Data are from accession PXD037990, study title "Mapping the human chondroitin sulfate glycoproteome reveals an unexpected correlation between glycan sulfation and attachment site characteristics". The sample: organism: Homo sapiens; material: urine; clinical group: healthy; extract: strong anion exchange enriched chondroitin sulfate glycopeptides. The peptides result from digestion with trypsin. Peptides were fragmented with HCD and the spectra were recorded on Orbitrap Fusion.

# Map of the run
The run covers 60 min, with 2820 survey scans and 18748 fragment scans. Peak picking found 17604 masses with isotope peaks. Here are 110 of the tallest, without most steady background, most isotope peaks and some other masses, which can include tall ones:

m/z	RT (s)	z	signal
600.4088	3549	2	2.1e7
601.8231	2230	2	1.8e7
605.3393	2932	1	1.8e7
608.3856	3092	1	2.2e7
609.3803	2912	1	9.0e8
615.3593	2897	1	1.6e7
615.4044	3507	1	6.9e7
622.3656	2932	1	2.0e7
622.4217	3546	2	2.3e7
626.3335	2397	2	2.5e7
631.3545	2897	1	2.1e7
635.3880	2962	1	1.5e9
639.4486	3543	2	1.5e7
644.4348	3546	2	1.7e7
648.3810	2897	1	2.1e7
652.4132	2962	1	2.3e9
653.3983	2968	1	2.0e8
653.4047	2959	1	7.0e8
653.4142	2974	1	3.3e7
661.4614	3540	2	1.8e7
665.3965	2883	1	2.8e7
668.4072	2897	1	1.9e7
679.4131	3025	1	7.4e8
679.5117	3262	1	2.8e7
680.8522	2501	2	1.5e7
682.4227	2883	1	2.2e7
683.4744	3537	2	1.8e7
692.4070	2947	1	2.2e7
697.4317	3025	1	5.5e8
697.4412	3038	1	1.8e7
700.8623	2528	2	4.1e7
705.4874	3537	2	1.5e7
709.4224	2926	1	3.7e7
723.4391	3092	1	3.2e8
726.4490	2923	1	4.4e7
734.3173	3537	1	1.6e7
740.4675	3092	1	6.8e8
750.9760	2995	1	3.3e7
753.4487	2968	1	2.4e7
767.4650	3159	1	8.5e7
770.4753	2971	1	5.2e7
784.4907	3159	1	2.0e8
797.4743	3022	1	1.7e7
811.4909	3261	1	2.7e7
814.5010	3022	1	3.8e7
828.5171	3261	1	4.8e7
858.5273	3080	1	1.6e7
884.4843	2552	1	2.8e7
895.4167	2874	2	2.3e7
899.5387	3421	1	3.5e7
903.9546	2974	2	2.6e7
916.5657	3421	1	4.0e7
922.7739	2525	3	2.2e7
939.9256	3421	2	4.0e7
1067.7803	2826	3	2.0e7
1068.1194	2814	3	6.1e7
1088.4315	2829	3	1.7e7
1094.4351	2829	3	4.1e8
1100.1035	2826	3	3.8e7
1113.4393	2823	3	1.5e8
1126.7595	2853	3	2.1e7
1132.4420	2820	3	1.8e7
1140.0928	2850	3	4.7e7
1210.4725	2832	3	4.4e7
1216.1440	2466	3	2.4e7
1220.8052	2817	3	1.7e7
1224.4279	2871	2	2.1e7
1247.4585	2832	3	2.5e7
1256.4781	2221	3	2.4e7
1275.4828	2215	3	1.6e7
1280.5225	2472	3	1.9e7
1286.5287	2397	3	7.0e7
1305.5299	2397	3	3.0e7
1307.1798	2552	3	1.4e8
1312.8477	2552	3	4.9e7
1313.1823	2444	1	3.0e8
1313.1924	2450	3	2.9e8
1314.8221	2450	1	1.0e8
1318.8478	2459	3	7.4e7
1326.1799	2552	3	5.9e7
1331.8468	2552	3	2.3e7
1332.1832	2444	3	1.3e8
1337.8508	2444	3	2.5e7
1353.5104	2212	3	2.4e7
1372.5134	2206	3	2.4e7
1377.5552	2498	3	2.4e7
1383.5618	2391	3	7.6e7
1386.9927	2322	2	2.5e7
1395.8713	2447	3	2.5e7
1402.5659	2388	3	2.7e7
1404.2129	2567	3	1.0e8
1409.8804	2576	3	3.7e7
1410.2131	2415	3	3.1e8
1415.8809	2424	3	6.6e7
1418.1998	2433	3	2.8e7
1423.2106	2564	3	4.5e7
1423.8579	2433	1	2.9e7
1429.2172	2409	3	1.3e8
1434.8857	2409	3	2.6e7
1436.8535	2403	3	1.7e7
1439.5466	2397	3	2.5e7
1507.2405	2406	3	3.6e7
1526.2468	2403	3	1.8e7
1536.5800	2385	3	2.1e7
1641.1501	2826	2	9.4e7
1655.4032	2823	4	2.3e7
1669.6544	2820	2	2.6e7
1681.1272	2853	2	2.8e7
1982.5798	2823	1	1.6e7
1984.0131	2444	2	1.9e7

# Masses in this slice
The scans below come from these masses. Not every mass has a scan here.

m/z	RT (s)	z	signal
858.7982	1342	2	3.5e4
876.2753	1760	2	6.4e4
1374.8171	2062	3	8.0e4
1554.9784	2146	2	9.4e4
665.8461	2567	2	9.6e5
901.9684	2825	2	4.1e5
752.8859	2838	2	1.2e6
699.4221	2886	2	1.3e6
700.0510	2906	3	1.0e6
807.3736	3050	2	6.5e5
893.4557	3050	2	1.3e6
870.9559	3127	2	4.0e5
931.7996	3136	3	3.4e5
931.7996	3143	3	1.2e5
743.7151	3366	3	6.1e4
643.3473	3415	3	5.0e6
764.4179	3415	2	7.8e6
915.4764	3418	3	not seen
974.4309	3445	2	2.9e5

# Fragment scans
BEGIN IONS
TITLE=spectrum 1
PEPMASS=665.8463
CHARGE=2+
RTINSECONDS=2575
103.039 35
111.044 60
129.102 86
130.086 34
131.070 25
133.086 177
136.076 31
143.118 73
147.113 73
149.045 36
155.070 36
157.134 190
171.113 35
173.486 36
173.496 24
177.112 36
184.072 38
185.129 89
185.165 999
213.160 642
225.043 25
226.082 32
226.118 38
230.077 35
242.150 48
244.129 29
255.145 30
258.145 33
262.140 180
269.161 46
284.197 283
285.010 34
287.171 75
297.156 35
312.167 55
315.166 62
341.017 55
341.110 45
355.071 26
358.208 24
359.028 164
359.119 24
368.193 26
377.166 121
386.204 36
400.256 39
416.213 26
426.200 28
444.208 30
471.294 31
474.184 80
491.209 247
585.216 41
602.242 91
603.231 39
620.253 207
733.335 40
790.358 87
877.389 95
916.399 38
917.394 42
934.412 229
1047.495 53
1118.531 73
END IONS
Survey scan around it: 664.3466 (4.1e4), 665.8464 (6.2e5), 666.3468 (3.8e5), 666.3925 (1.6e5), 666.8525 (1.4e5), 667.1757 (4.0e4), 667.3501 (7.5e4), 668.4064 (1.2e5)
Ions assigned: 147.113 is y1 +K, 262.140 is y2 +D, 377.166 is y3 +D, 491.209 is y4 +N, 620.253 is y5 +E, 733.335 is y6 +I, 790.358 is y7 +G, 877.389 is y8 +S, 934.412 is y9 +G, 1047.495 is y10 +L, 1118.531 is y11 +A, 213.160 is b2 +VI, 284.197 is b3 +A, 129.102 is y1-H2O, 130.086 is y1-NH3, 244.129 is y2-H2O, 474.184 is y4-NH3, 602.242 is y5-H2O, 603.231 is y5-NH3, 916.399 is y9-H2O, 185.165 is a2, 143.118 is internal-LG-CO, 157.134 is internal-IA-CO, 171.113 is internal-LG, 185.129 is internal-IA, 230.077 is internal-ND, 242.150 is internal-ALG, 258.145 is internal-LGS, 315.166 is internal-LGSG, 341.110 is internal-END-H2O, 359.119 is internal-END
Best candidate: VIALGSGIENDDK
ID confidence: 99%

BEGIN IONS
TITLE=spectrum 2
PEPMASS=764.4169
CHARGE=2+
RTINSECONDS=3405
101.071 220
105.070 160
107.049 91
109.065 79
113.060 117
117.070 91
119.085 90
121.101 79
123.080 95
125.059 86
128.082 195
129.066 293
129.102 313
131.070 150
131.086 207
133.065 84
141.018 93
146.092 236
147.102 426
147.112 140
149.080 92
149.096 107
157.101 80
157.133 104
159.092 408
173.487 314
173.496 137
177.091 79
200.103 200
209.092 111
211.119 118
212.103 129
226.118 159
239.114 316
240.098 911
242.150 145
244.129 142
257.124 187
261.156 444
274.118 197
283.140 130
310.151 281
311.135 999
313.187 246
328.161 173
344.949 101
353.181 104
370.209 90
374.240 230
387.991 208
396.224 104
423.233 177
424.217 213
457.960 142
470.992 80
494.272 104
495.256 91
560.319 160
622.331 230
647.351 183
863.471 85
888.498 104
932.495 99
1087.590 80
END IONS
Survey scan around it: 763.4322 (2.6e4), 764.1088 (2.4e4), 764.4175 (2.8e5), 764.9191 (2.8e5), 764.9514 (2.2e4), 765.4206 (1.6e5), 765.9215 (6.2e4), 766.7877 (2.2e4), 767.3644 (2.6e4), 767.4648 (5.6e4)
Ions assigned: 147.112 is y1 +K, 261.156 is y2 +N, 374.240 is y3 +L, 560.319 is y4 +W, 647.351 is y5 +S, 888.498 is y7 +LQ, 1087.590 is y9 +AQ, 257.124 is b2 +QQ, 328.161 is b3 +A, 129.102 is y1-H2O, 244.129 is y2-NH3, 239.114 is b2-H2O, 240.098 is b2-NH3, 310.151 is b3-H2O, 311.135 is b3-NH3, 423.233 is b4-H2O, 424.217 is b4-NH3, 494.272 is b5-H2O, 495.256 is b5-NH3, 622.331 is b6-H2O, 863.471 is b8-H2O, 101.071 is a1, 200.103 is internal-QA, 242.150 is internal-QL, 274.118 is internal-SW, 313.187 is internal-QAL, 370.209 is internal-QLQ, 159.092 is imm. W
Best candidate: QQALAQLQSWLNK
ID confidence: 99%

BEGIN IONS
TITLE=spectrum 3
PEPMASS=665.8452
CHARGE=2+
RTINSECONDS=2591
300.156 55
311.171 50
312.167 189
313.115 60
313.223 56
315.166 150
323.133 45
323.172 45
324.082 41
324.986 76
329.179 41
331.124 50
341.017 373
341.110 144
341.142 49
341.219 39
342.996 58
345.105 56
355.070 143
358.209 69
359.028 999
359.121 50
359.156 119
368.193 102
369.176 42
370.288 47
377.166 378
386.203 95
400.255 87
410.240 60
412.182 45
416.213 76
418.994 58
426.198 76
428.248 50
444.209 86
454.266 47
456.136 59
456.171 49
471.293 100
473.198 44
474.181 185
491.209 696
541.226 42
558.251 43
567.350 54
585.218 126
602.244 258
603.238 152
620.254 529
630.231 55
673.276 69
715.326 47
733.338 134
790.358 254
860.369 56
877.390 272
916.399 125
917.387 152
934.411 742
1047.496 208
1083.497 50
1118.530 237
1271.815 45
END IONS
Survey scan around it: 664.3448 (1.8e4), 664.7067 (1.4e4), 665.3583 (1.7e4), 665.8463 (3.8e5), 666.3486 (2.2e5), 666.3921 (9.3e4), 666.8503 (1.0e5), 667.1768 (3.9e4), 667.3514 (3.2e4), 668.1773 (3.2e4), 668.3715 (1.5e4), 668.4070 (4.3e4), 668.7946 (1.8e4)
Same precursor as scan 1 and at about the same time. The peaks in common include that scan's y4, y5, y6, y7, y8, y9, y10 and y11.
Ions assigned: 377.166 is y3 +DDK, 491.209 is y4 +N, 620.254 is y5 +E, 733.338 is y6 +I, 790.358 is y7 +G, 877.390 is y8 +S, 934.411 is y9 +G, 1047.496 is y10 +L, 1118.530 is y11 +A, 359.156 is y3-H2O, 473.198 is y4-H2O, 474.181 is y4-NH3, 602.244 is y5-H2O, 715.326 is y6-H2O, 860.369 is y8-NH3, 916.399 is y9-H2O, 917.387 is y9-NH3, 300.156 is internal-GIE, 315.166 is internal-LGSG, 329.179 is internal-ALGS, 341.110 is internal-END-H2O, 345.105 is internal-NDD, 359.121 is internal-END
Best candidate: VIALGSGIENDDK
ID confidence: 99%

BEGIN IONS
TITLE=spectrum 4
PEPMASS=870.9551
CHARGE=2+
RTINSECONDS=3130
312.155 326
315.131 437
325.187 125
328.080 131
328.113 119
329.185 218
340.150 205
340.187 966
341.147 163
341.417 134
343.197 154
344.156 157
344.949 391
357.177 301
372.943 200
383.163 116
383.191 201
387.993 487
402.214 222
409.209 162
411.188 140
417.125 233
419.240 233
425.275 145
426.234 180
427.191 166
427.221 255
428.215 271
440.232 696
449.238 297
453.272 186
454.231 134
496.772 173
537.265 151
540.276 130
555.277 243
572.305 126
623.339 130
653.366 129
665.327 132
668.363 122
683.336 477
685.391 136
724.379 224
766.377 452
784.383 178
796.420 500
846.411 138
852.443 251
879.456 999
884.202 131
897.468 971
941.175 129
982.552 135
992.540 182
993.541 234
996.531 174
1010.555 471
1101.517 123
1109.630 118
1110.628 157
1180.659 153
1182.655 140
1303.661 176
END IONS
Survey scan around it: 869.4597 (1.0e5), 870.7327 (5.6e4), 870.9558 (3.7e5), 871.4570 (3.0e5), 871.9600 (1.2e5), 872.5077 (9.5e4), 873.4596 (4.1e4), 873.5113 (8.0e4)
Ions assigned: 340.187 is b3 +IPE, 453.272 is b4 +L, 668.363 is b6 +SQ, 796.420 is b7 +Q, 897.468 is b8 +T, 1010.555 is b9 +L, 1109.630 is b10 +V, 1180.659 is b11 +A, 879.456 is b8-H2O, 992.540 is b9-H2O, 425.275 is a4, 982.552 is a9, 315.131 is internal-NEA, 325.187 is internal-QTL-H2O, 329.185 is internal-LSQ, 343.197 is internal-QTL, 344.156 is internal-SQQ, 357.177 is internal-LNE, 427.221 is internal-PELS, 428.215 is internal-ALNE, 555.277 is internal-PELSQ, 683.336 is internal-PELSQQ, 1110.628 is b10 iso1
Best candidate: IPELSQQTLVALNEAD
ID confidence: 99%

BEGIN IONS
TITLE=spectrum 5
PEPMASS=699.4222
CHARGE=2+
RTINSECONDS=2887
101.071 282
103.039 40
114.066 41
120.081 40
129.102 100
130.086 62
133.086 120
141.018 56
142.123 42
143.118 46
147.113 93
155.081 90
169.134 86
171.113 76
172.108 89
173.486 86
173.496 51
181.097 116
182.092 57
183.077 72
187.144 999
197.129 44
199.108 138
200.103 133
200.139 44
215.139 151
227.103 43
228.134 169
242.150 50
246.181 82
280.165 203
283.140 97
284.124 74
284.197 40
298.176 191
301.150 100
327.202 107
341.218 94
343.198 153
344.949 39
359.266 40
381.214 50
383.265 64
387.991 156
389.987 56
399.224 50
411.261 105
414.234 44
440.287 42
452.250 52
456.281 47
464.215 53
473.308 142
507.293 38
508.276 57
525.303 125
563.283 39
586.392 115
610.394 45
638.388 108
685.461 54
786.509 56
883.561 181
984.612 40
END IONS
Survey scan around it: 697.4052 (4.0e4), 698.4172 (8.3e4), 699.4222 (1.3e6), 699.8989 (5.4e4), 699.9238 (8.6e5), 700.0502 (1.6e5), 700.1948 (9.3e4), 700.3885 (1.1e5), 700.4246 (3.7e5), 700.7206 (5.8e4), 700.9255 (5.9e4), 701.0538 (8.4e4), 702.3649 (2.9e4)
Ions assigned: 147.113 is y1 +K, 246.181 is y2 +V, 359.266 is y3 +L, 473.308 is y4 +N, 586.392 is y5 +I, 685.461 is y6 +V, 786.509 is y7 +T, 883.561 is y8 +P, 984.612 is y9 +T, 215.139 is b2 +TI, 343.198 is b3 +Q, 414.234 is b4 +A, 129.102 is y1-H2O, 130.086 is y1-NH3, 456.281 is y4-NH3, 197.129 is b2-H2O, 187.144 is a2, 280.165 is internal-PTV-H2O, 283.140 is internal-QAT-H2O, 298.176 is internal-PTV, 301.150 is internal-QAT, 327.202 is internal-VIN, 341.218 is internal-INL, 399.224 is internal-TPTV, 411.261 is internal-PTVI, 440.287 is internal-VINL, 525.303 is internal-PTVIN, 638.388 is internal-PTVINL, 101.071 is imm. Q
Best candidate: TIQATPTVINLVK
ID confidence: 99%

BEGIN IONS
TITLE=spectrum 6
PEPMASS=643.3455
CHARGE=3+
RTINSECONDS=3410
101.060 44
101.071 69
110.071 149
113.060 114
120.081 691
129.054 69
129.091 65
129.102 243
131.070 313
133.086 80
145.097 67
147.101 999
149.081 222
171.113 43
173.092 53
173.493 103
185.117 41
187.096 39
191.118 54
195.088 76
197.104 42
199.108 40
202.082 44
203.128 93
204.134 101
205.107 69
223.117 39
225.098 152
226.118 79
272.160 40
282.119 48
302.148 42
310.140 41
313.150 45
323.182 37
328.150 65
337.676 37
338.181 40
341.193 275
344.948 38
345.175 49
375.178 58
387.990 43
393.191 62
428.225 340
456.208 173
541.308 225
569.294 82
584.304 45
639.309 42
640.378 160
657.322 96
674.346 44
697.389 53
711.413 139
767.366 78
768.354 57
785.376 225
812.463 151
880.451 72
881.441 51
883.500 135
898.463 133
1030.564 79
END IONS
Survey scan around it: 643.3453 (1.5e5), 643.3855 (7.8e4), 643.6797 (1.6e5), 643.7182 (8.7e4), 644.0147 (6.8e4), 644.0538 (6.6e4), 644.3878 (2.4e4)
Ions assigned: 204.134 is y2 +GK, 341.193 is y3 +H, 428.225 is y4 +S, 541.308 is y5 +I, 640.378 is y6 +V, 711.413 is y7 +A, 812.463 is y8 +T, 883.500 is y9 +A, 1030.564 is y10 +F, 202.082 is b2 +NS, 657.322 is b6, 785.376 is b7 +Q, 393.191 is b7++, 898.463 is b8 +L, 129.102 is y1-H2O, 323.182 is y3-H2O, 313.150 is b3-NH3, 639.309 is b6-H2O, 767.366 is b7-H2O, 768.354 is b7-NH3, 880.451 is b8-H2O, 881.441 is b8-NH3, 145.097 is internal-AT-CO, 171.113 is internal-AV, 173.092 is internal-AT, 195.088 is internal-HG, 197.104 is internal-SH-CO, 199.108 is internal-PT, 225.098 is internal-SH, 272.160 is internal-TAV, 282.119 is internal-SHG, 310.140 is internal-PTE-H2O, 328.150 is internal-PTE, 338.181 is internal-ISH, 456.208 is internal-PTEQ, 569.294 is internal-PTEQL, 101.071 is imm. Q, 110.071 is imm. H, 120.081 is imm. F
Best candidate: NSKPTEQLFATAVISHGK
ID confidence: 99%

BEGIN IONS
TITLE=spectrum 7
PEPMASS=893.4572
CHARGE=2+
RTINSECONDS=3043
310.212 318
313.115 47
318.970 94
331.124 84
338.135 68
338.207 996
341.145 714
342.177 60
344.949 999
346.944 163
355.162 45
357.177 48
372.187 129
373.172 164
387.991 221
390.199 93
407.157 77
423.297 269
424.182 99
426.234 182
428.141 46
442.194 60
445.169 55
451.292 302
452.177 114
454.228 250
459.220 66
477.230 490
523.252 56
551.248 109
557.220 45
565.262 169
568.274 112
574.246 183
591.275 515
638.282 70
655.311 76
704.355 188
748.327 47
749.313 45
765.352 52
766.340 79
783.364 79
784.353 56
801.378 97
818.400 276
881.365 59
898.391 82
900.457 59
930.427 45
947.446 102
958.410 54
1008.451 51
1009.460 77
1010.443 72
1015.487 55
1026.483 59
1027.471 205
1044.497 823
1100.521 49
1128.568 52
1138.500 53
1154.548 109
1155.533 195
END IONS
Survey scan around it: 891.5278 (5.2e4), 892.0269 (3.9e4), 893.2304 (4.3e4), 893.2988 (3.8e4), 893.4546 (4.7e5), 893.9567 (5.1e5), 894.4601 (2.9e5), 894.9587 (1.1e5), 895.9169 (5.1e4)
Ions assigned: 390.199 is y3 +QDK, 477.230 is y4 +S, 591.275 is y5 +N, 704.355 is y6 +L, 818.400 is y7 +N, 947.446 is y8 +E, 1044.497 is y9 +P, 338.207 is b3 +(pyro)-QII, 451.292 is b4 +I, 372.187 is y3-H2O, 373.172 is y3-NH3, 459.220 is y4-H2O, 574.246 is y5-NH3, 801.378 is y7-NH3, 1026.483 is y9-H2O, 1027.471 is y9-NH3, 1154.548 is y10-H2O, 1155.533 is y10-NH3, 310.212 is a3, 423.297 is a4, 313.115 is internal-SQD-H2O, 331.124 is internal-SQD, 341.145 is internal-PEN, 342.177 is internal-NLN, 355.162 is internal-QPE, 357.177 is internal-ENL, 445.169 is internal-NSQD, 454.228 is internal-PENL, 568.274 is internal-PENLN
Best candidate: (pyro)-QIIIYQPENLNSQDK
ID confidence: 99%

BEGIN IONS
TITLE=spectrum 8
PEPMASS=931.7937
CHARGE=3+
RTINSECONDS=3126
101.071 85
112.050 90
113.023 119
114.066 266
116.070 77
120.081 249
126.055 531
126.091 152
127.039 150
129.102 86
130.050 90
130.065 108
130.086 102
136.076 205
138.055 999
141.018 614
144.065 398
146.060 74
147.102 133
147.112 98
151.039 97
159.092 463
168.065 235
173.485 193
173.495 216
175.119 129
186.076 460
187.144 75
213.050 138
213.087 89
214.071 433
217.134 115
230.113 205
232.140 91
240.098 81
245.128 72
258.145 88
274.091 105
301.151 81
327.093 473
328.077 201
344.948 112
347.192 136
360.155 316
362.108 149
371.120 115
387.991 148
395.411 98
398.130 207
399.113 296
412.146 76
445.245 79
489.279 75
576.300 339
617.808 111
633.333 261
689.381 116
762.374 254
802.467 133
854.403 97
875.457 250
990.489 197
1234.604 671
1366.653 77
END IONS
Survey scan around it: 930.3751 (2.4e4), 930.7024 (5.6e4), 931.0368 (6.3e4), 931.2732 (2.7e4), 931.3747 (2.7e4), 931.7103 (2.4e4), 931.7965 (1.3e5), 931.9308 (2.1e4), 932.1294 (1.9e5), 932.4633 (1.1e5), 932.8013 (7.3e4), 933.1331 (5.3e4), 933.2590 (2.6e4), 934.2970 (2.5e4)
Ions assigned: 147.112 is y1 +K, 347.192 is y3 +AE, 576.300 is y5 +TQ, 689.381 is y6 +I, 802.467 is y7 +L, 230.113 is b2 +QT, 129.102 is y1-H2O, 130.086 is y1-NH3, 258.145 is y2-H2O, 213.087 is b2-NH3, 854.403 is b8-H2O, 101.071 is a1, 136.076 is imm. Y, 159.092 is imm. W
Best candidate: QTTLQQGDWLIDSNGNGYLITQAEK
ID confidence: 90%

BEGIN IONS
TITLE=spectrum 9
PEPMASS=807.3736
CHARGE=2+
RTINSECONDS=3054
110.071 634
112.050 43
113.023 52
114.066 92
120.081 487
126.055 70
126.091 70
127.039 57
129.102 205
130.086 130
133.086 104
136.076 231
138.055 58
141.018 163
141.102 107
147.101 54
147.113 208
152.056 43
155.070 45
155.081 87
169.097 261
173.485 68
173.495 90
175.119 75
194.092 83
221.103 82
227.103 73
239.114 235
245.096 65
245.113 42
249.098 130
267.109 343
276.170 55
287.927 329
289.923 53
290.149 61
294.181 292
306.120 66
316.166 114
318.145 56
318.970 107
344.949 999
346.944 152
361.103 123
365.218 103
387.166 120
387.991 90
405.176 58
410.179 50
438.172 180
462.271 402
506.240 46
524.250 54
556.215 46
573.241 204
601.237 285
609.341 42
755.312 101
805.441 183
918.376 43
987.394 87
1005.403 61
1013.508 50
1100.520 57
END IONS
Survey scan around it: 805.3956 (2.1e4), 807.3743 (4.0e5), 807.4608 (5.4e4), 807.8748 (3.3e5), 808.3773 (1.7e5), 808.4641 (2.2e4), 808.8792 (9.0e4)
Ions assigned: 147.113 is y1 +K, 294.181 is y2 +F, 365.218 is y3 +A, 462.271 is y4 +P, 609.341 is y5 +F, 1013.508 is y9, 267.109 is b2 +HE, 438.172 is b4 +GN, 601.237 is b5 +Y, 755.312 is b7 +PG, 918.376 is b8 +Y, 1005.403 is b9 +S, 129.102 is y1-H2O, 130.086 is y1-NH3, 276.170 is y2-H2O, 249.098 is b2-H2O, 306.120 is b3-H2O, 987.394 is b9-H2O, 239.114 is a2, 410.179 is a4, 573.241 is a5, 141.102 is internal-PA-CO, 155.081 is internal-PG, 169.097 is internal-PA, 316.166 is internal-FPA, 318.145 is internal-YPG, 405.176 is internal-PGYS, 110.071 is imm. H, 120.081 is imm. F, 136.076 is imm. Y
Best candidate: HEGNYPGYSFPAFK
ID confidence: 99%

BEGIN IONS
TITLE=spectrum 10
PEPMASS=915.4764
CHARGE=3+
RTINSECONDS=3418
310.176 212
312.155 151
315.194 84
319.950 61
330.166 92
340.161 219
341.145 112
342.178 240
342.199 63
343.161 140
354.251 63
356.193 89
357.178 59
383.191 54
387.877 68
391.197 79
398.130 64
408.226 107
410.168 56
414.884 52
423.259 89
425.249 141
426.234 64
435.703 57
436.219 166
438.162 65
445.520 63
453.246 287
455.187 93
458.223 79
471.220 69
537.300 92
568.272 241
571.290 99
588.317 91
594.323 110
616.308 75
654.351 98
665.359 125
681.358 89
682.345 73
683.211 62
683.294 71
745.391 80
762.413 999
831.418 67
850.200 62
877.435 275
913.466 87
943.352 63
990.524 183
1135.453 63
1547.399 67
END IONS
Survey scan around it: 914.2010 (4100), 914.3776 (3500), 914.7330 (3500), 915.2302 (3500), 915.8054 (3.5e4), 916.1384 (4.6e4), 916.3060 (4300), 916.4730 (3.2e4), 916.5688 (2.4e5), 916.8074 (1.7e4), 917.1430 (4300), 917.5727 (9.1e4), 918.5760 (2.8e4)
Ions assigned: 310.176 is y2 +YK, 423.259 is y3 +L, 537.300 is y4 +N, 594.323 is y5 +G, 665.359 is y6 +A, 762.413 is y7 +P, 877.435 is y8 +D, 990.524 is y9 +I, 342.178 is b3 +VNQ, 745.391 is y7-NH3, 312.155 is internal-LDT-H2O, 330.166 is internal-LDT, 340.161 is internal-PAGN, 341.145 is internal-DPAG, 342.199 is internal-LID, 356.193 is internal-NQL, 357.178 is internal-QLD, 391.197 is internal-NLY, 453.246 is internal-PAGNL, 458.223 is internal-QLDT, 471.220 is internal-NQLD, 616.308 is internal-PAGNLY
Best candidate: VNQLDTQLTLNNADTLIDPAGNLYK
ID confidence: 90%

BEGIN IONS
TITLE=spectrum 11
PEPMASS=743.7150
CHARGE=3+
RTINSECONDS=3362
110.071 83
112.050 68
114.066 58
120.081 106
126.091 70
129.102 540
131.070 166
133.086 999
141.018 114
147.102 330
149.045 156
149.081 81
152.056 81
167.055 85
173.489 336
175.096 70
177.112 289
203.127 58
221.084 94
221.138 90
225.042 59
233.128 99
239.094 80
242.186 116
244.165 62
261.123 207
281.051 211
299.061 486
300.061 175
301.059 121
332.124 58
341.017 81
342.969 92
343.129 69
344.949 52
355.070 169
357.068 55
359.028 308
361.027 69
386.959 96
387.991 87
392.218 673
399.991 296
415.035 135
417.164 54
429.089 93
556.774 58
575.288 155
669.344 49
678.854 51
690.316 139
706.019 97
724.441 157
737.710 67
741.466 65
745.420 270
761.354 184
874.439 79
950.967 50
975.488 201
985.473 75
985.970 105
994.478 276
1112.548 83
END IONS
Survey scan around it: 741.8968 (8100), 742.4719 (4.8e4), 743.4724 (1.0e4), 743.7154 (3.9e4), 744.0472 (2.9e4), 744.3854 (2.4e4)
Ions assigned: 575.288 is y6, 690.316 is y7 +N(deam), 761.354 is y8 +A, 874.439 is y9 +L, 975.488 is y10 +T, 1112.548 is y11 +H, 556.774 is y11++, 950.967 is y18++, 994.478 is y19++ +S, 706.019 is y20+++ +K, 242.186 is b2 +LK, 985.473 is y19-H2O++, 985.970 is y19-NH3++, 669.344 is b12-H2O++, 737.710 is precursor-H2O+++, 110.071 is imm. H, 120.081 is imm. F
Best candidate: LKSDFDALNIHTLAN(deam)GGTQGR
ID confidence: 90%

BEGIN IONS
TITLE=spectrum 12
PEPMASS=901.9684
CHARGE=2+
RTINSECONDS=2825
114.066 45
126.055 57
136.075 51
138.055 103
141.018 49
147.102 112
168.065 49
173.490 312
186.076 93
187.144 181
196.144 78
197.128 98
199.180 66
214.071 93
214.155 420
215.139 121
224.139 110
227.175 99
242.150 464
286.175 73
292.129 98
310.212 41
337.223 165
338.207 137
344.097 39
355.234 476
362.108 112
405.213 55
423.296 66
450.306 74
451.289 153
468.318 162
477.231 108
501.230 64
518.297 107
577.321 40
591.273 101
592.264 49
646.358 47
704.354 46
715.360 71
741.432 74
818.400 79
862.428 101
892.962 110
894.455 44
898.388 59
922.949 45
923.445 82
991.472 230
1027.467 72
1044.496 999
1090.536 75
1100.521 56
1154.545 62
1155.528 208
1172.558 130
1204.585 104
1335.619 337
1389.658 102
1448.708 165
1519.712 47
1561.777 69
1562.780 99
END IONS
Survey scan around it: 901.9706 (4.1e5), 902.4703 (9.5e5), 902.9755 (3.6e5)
Compared with scan 7, the neutral mass is about 17.02 Da heavier. The peaks in common include scan 7's y4, y5, y6, y7 and y9. Shifted by that mass: that scan's b3 to 355.234, b4 to 468.318.
Ions assigned: 477.231 is y4, 591.273 is y5 +N, 704.354 is y6 +L, 818.400 is y7 +N, 1044.496 is y9 +PE, 1172.558 is y10 +Q, 1335.619 is y11 +Y, 1448.708 is y12 +I, 1561.777 is y13 +I, 242.150 is b2 +QI, 355.234 is b3 +I, 468.318 is b4 +I, 1027.467 is y9-NH3, 1154.545 is y10-H2O, 1155.528 is y10-NH3, 224.139 is b2-H2O, 337.223 is b3-H2O, 338.207 is b3-NH3, 450.306 is b4-H2O, 451.289 is b4-NH3, 741.432 is b6-H2O, 214.155 is a2, 892.962 is precursor-H2O++, 199.180 is internal-II-CO, 227.175 is internal-II, 292.129 is internal-YQ, 405.213 is internal-IYQ, 518.297 is internal-IIYQ, 136.075 is imm. Y, 1562.780 is y13 iso1
Best candidate: QIIIYQPENLNSQDK
ID confidence: 99%

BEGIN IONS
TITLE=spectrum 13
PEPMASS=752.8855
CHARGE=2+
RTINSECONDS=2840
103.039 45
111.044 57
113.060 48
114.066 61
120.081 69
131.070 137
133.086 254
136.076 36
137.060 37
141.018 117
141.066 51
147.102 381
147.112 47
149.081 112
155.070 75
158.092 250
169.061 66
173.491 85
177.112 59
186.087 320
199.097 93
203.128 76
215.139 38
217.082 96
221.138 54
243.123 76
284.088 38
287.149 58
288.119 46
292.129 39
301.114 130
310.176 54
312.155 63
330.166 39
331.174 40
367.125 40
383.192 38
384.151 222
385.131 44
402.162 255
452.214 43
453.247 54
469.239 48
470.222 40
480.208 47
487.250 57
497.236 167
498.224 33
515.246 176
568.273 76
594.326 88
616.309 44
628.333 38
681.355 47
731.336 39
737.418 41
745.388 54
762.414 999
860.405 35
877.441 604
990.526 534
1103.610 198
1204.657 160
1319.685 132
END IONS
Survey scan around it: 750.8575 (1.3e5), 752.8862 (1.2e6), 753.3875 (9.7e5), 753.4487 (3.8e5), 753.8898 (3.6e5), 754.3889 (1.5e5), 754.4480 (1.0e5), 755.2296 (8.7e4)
Compared with scan 10, this peptide measures about 1239.65 Da lighter. The peaks in common include that scan's y2, y5, y7, y8 and y9.
Ions assigned: 147.112 is y1 +K, 310.176 is y2 +Y, 594.326 is y5 +GNL, 762.414 is y7 +PA, 877.441 is y8 +D, 990.526 is y9 +I, 1103.610 is y10 +L, 1204.657 is y11 +T, 1319.685 is y12 +D, 186.087 is b2 +NA, 301.114 is b3 +D, 402.162 is b4 +T, 515.246 is b5 +L, 628.333 is b6 +I, 745.388 is y7-NH3, 487.250 is y9-NH3++, 169.061 is b2-NH3, 284.088 is b3-NH3, 384.151 is b4-H2O, 497.236 is b5-H2O, 498.224 is b5-NH3, 158.092 is a2, 215.139 is internal-TL, 217.082 is internal-DT, 288.119 is internal-ADT, 312.155 is internal-DTL-H2O, 330.166 is internal-DTL, 453.247 is internal-PAGNL, 616.309 is internal-PAGNLY, 136.076 is imm. Y
Best candidate: NADTLIDPAGNLYK
ID confidence: 99%

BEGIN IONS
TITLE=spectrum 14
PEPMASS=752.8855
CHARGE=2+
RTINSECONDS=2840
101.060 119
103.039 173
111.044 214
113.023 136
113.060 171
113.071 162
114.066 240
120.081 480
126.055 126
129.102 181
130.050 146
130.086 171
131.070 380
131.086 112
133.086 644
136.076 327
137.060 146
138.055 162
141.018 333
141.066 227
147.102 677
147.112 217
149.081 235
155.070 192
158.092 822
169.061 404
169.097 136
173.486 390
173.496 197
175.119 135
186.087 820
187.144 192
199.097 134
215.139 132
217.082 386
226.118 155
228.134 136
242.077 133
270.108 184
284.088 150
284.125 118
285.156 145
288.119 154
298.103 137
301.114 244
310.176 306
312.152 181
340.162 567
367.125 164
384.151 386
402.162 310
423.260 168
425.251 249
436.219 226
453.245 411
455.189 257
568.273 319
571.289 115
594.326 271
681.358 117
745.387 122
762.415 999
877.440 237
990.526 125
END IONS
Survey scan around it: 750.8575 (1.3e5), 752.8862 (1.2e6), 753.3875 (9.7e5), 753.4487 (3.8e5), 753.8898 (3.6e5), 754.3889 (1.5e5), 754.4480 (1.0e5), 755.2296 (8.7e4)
Same precursor as scan 13 and at about the same time. The peaks in common include that scan's b3, b4, y1, y2, y5, y7, y8 and y9.
Ions assigned: 147.112 is y1 +K, 310.176 is y2 +Y, 423.260 is y3 +L, 594.326 is y5 +GN, 762.415 is y7 +PA, 877.440 is y8 +D, 990.526 is y9 +I, 186.087 is b2 +NA, 301.114 is b3 +D, 402.162 is b4 +T, 129.102 is y1-H2O, 130.086 is y1-NH3, 745.387 is y7-NH3, 169.061 is b2-NH3, 284.088 is b3-NH3, 384.151 is b4-H2O, 158.092 is a2, 226.118 is internal-PAG, 270.108 is internal-ADT-H2O, 284.125 is internal-DPA, 285.156 is internal-GNL, 288.119 is internal-ADT, 340.162 is internal-PAGN, 453.245 is internal-PAGNL, 136.076 is imm. Y
Best candidate: NADTLIDPAGNLYK
ID confidence: 99%

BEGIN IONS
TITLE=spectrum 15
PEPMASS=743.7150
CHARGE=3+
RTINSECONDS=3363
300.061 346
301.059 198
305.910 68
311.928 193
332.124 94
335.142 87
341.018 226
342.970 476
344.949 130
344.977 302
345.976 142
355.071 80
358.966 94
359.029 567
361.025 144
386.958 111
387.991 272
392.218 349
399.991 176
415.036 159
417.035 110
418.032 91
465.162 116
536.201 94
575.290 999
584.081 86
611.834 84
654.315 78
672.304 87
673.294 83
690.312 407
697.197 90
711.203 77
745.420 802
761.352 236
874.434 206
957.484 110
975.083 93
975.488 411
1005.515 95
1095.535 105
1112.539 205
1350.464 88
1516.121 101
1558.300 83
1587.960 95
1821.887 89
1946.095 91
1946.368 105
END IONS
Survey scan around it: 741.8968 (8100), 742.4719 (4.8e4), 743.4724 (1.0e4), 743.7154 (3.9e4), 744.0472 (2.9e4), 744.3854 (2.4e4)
The same precursor as scan 11 and at about the same time. Shared peaks include scan 11's y6, y7, y8, y9, y10 and y11.
Ions assigned: 575.290 is y6, 690.312 is y7 +N(deam), 761.352 is y8 +A, 874.434 is y9 +L, 975.488 is y10 +T, 1112.539 is y11 +H, 672.304 is y7-H2O, 673.294 is y7-NH3, 465.162 is internal-SDFD
Best candidate: LKSDFDALNIHTLAN(deam)GGTQGR
ID confidence: 90%

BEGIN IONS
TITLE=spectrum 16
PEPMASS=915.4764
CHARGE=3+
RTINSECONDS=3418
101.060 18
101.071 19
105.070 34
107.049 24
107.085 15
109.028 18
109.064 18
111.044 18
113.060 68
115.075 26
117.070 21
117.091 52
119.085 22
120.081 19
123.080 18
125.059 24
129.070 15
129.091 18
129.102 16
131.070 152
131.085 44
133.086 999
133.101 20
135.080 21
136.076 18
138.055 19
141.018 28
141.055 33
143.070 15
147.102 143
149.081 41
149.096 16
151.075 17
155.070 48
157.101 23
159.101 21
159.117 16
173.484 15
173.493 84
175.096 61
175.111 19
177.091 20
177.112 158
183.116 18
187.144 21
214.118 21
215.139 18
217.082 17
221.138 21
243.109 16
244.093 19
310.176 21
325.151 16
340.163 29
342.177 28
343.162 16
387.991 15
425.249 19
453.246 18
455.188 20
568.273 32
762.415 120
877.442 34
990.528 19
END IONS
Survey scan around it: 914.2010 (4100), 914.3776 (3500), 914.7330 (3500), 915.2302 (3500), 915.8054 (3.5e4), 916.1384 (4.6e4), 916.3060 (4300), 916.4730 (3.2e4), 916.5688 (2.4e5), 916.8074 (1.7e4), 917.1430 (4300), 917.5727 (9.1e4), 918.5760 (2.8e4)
The same precursor as scan 10 and at about the same time. Recurring here: scan 10's b3, y2, y7, y8 and y9.
Ions assigned: 310.176 is y2 +YK, 762.415 is y7, 877.442 is y8 +D, 990.528 is y9 +I, 214.118 is b2 +VN, 342.177 is b3 +Q, 129.102 is y1-H2O, 325.151 is b3-NH3, 101.071 is imm. Q, 136.076 is imm. Y
Best candidate: VNQLDTQLTLNNADTLIDPAGNLYK
ID confidence: 90%

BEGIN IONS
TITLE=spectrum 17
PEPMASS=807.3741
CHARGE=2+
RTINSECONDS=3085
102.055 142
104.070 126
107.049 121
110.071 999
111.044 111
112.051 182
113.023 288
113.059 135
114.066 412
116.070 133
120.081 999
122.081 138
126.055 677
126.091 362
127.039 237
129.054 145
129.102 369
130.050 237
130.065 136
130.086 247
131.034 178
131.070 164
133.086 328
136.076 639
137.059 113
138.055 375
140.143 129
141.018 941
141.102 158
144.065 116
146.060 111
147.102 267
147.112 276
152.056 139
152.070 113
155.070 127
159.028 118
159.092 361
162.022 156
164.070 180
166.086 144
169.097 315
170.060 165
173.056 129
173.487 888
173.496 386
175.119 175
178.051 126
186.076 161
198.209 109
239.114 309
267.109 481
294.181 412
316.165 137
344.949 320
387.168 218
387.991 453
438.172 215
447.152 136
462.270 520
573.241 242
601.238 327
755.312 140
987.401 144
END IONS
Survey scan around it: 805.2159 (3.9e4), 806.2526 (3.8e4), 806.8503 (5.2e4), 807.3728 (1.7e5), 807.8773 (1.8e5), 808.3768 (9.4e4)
Same precursor as scan 9. Shared peaks include that scan's b2, b4, b5, b7, y1, y2 and y4.
Ions assigned: 147.112 is y1 +K, 294.181 is y2 +F, 462.270 is y4 +PA, 267.109 is b2 +HE, 438.172 is b4 +GN, 601.238 is b5 +Y, 755.312 is b7 +PG, 129.102 is y1-H2O, 130.086 is y1-NH3, 987.401 is b9-H2O, 239.114 is a2, 573.241 is a5, 316.165 is internal-FPA, 102.055 is imm. E, 110.071 is imm. H, 120.081 is imm. F, 136.076 is imm. Y
Best candidate: HEGNYPGYSFPAFK
ID confidence: 99%

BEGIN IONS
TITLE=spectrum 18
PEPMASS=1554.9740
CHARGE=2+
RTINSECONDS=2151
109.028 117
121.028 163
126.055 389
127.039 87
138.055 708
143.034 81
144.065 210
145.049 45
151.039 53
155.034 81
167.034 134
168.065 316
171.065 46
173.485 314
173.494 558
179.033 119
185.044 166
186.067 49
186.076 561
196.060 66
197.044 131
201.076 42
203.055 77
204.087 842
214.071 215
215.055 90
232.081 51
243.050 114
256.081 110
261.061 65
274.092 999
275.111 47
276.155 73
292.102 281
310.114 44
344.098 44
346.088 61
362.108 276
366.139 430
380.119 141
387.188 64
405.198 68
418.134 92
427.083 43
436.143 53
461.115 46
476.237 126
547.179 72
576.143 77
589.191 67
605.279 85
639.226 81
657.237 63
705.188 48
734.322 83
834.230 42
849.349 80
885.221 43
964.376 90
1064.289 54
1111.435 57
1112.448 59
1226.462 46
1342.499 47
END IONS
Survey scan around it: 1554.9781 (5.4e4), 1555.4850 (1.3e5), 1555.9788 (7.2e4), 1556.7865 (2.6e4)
Ions assigned: 276.155 is y2 +EK, 405.198 is y3 +E, 476.237 is y4 +A, 605.279 is y5 +E, 734.322 is y6 +E, 849.349 is y7 +D, 964.376 is y8 +D, 1111.435 is y9 +F, 1226.462 is y10 +D, 346.088 is b3 +DDD, 461.115 is b4 +D, 576.143 is b5 +D, 705.188 is b6 +E, 834.230 is b7 +E, 1064.289 is b9 +DD, 387.188 is y3-H2O, 1112.448 is y9 iso1
Best candidate: DDDDDEEDDDEDDDDDDFDDEEAEEK
ID confidence: 90%

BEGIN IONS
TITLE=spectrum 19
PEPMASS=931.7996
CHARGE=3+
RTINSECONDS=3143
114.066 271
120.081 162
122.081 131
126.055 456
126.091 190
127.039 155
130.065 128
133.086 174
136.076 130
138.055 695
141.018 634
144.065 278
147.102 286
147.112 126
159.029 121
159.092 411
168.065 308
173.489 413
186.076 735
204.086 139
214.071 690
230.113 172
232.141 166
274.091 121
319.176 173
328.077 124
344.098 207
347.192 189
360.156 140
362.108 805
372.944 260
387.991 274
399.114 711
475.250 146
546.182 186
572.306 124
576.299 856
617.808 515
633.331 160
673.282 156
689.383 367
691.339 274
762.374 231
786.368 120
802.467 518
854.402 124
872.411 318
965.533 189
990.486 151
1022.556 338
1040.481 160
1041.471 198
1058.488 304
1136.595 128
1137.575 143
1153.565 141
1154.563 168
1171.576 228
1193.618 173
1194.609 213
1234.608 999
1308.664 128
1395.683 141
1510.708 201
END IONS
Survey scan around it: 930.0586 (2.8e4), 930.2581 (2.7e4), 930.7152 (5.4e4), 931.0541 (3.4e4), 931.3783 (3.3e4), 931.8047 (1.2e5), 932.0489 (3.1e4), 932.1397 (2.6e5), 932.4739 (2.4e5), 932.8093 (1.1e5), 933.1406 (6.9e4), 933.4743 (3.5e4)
Same precursor as scan 8 and at about the same time. The peaks in common include that scan's b2, y1, y3, y5, y6 and y7.
Ions assigned: 147.112 is y1 +K, 347.192 is y3 +AE, 475.250 is y4 +Q, 576.299 is y5 +T, 689.383 is y6 +I, 802.467 is y7 +L, 965.533 is y8 +Y, 1022.556 is y9 +G, 1136.595 is y10 +N, 1193.618 is y11 +G, 230.113 is b2 +QT, 572.306 is b5 +TLQ, 872.411 is b8 +QGD, 1058.488 is b9 +W, 1171.576 is b10 +L, 854.402 is b8-H2O, 1040.481 is b9-H2O, 1041.471 is b9-NH3, 1153.565 is b10-H2O, 1154.563 is b10-NH3, 136.076 is imm. Y, 159.092 is imm. W
Best candidate: QTTLQQGDWLIDSNGNGYLITQAEK
ID confidence: 99%

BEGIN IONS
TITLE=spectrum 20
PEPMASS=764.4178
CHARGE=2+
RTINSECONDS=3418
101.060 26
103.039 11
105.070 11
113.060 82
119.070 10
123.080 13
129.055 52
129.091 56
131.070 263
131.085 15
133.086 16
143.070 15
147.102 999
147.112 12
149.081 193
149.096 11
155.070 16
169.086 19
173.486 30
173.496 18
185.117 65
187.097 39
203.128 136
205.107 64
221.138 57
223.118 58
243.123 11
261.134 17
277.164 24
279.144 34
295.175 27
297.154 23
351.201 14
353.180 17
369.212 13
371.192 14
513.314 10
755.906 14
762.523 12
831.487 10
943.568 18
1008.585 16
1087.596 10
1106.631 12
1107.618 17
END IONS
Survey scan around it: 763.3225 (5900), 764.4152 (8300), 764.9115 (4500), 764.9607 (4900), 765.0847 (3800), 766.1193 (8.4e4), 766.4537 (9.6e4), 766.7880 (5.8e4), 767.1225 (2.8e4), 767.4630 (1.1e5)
Ions assigned: 147.112 is y1 +K, 1087.596 is y9, 755.906 is precursor-NH3++
Best candidate: QQALAQLQSWLNK
ID confidence: 30%

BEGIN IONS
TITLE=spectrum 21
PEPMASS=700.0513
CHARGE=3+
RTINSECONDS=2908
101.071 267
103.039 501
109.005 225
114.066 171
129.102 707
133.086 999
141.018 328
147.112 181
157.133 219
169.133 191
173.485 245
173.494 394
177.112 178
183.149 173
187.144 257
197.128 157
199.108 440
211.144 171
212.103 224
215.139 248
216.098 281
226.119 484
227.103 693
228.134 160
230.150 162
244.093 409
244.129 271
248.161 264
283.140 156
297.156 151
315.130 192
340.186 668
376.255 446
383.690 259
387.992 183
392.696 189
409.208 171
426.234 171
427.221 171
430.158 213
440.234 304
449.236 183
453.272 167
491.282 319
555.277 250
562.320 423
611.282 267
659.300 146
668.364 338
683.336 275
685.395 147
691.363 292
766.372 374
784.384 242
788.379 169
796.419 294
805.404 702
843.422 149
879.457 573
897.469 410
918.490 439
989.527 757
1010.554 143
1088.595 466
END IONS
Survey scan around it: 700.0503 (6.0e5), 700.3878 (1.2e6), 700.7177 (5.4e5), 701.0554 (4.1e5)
Compared with scan 4, this peptide measures about 357.24 Da heavier. The peaks in common include that scan's b3, b4, b6, b7, b8 and b9.
Ions assigned: 147.112 is y1 +K, 248.161 is y2 +T, 376.255 is y3 +K, 491.282 is y4 +D, 562.320 is y5 +A, 691.363 is y6 +E, 805.404 is y7 +N, 918.490 is y8 +L, 989.527 is y9 +A, 1088.595 is y10 +V, 211.144 is b2 +IP, 340.186 is b3 +E, 453.272 is b4 +L, 668.364 is b6 +SQ, 796.419 is b7 +Q, 897.469 is b8 +T, 1010.554 is b9 +L, 129.102 is y1-H2O, 230.150 is y2-H2O, 788.379 is y7-NH3, 879.457 is b8-H2O, 183.149 is a2, 315.130 is internal-NEA, 427.221 is internal-PELS, 430.158 is internal-NEAD, 555.277 is internal-PELSQ, 683.336 is internal-PELSQQ, 101.071 is imm. Q
Best candidate: IPELSQQTLVALNEADKTK
ID confidence: 95%

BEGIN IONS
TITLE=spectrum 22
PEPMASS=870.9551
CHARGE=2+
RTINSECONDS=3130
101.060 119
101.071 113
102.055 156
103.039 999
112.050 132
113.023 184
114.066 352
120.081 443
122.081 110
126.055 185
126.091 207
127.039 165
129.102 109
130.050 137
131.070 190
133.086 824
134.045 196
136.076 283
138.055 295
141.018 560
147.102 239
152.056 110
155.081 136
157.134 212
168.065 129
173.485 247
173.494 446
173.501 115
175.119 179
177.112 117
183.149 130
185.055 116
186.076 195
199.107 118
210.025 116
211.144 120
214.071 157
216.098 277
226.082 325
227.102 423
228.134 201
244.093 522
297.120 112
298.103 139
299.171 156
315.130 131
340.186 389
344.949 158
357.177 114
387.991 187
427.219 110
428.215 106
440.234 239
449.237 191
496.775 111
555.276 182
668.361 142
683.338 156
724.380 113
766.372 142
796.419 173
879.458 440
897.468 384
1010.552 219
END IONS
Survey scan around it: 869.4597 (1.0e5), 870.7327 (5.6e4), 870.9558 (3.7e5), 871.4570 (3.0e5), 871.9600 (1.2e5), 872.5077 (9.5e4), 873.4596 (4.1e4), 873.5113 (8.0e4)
The same precursor as scan 4 and at about the same time. Recurring here: scan 4's b3, b6, b7, b8 and b9.
Ions assigned: 134.045 is y1 +D, 211.144 is b2 +IP, 340.186 is b3 +E, 668.361 is b6 +LSQ, 796.419 is b7 +Q, 897.468 is b8 +T, 1010.552 is b9 +L, 879.458 is b8-H2O, 183.149 is a2, 101.071 is imm. Q, 102.055 is imm. E
Best candidate: IPELSQQTLVALNEAD
ID confidence: 80%

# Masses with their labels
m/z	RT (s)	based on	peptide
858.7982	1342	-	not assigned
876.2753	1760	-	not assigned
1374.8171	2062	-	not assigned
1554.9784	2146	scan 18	DDDDDEEDDDEDDDDDDFDDEEAEEK
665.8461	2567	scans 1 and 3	VIALGSGIENDDK
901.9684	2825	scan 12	QIIIYQPENLNSQDK
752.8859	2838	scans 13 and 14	NADTLIDPAGNLYK
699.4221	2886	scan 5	TIQATPTVINLVK
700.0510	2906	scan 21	IPELSQQTLVALNEADKTK
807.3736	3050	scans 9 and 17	HEGNYPGYSFPAFK
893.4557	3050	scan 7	(pyro)-QIIIYQPENLNSQDK
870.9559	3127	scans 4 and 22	IPELSQQTLVALNEAD
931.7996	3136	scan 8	QTTLQQGDWLIDSNGNGYLITQAEK
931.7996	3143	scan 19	QTTLQQGDWLIDSNGNGYLITQAEK
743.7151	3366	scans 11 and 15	LKSDFDALNIHTLAN(deam)GGTQGR
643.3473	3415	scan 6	NSKPTEQLFATAVISHGK
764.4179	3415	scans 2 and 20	QQALAQLQSWLNK
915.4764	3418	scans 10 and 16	VNQLDTQLTLNNADTLIDPAGNLYK
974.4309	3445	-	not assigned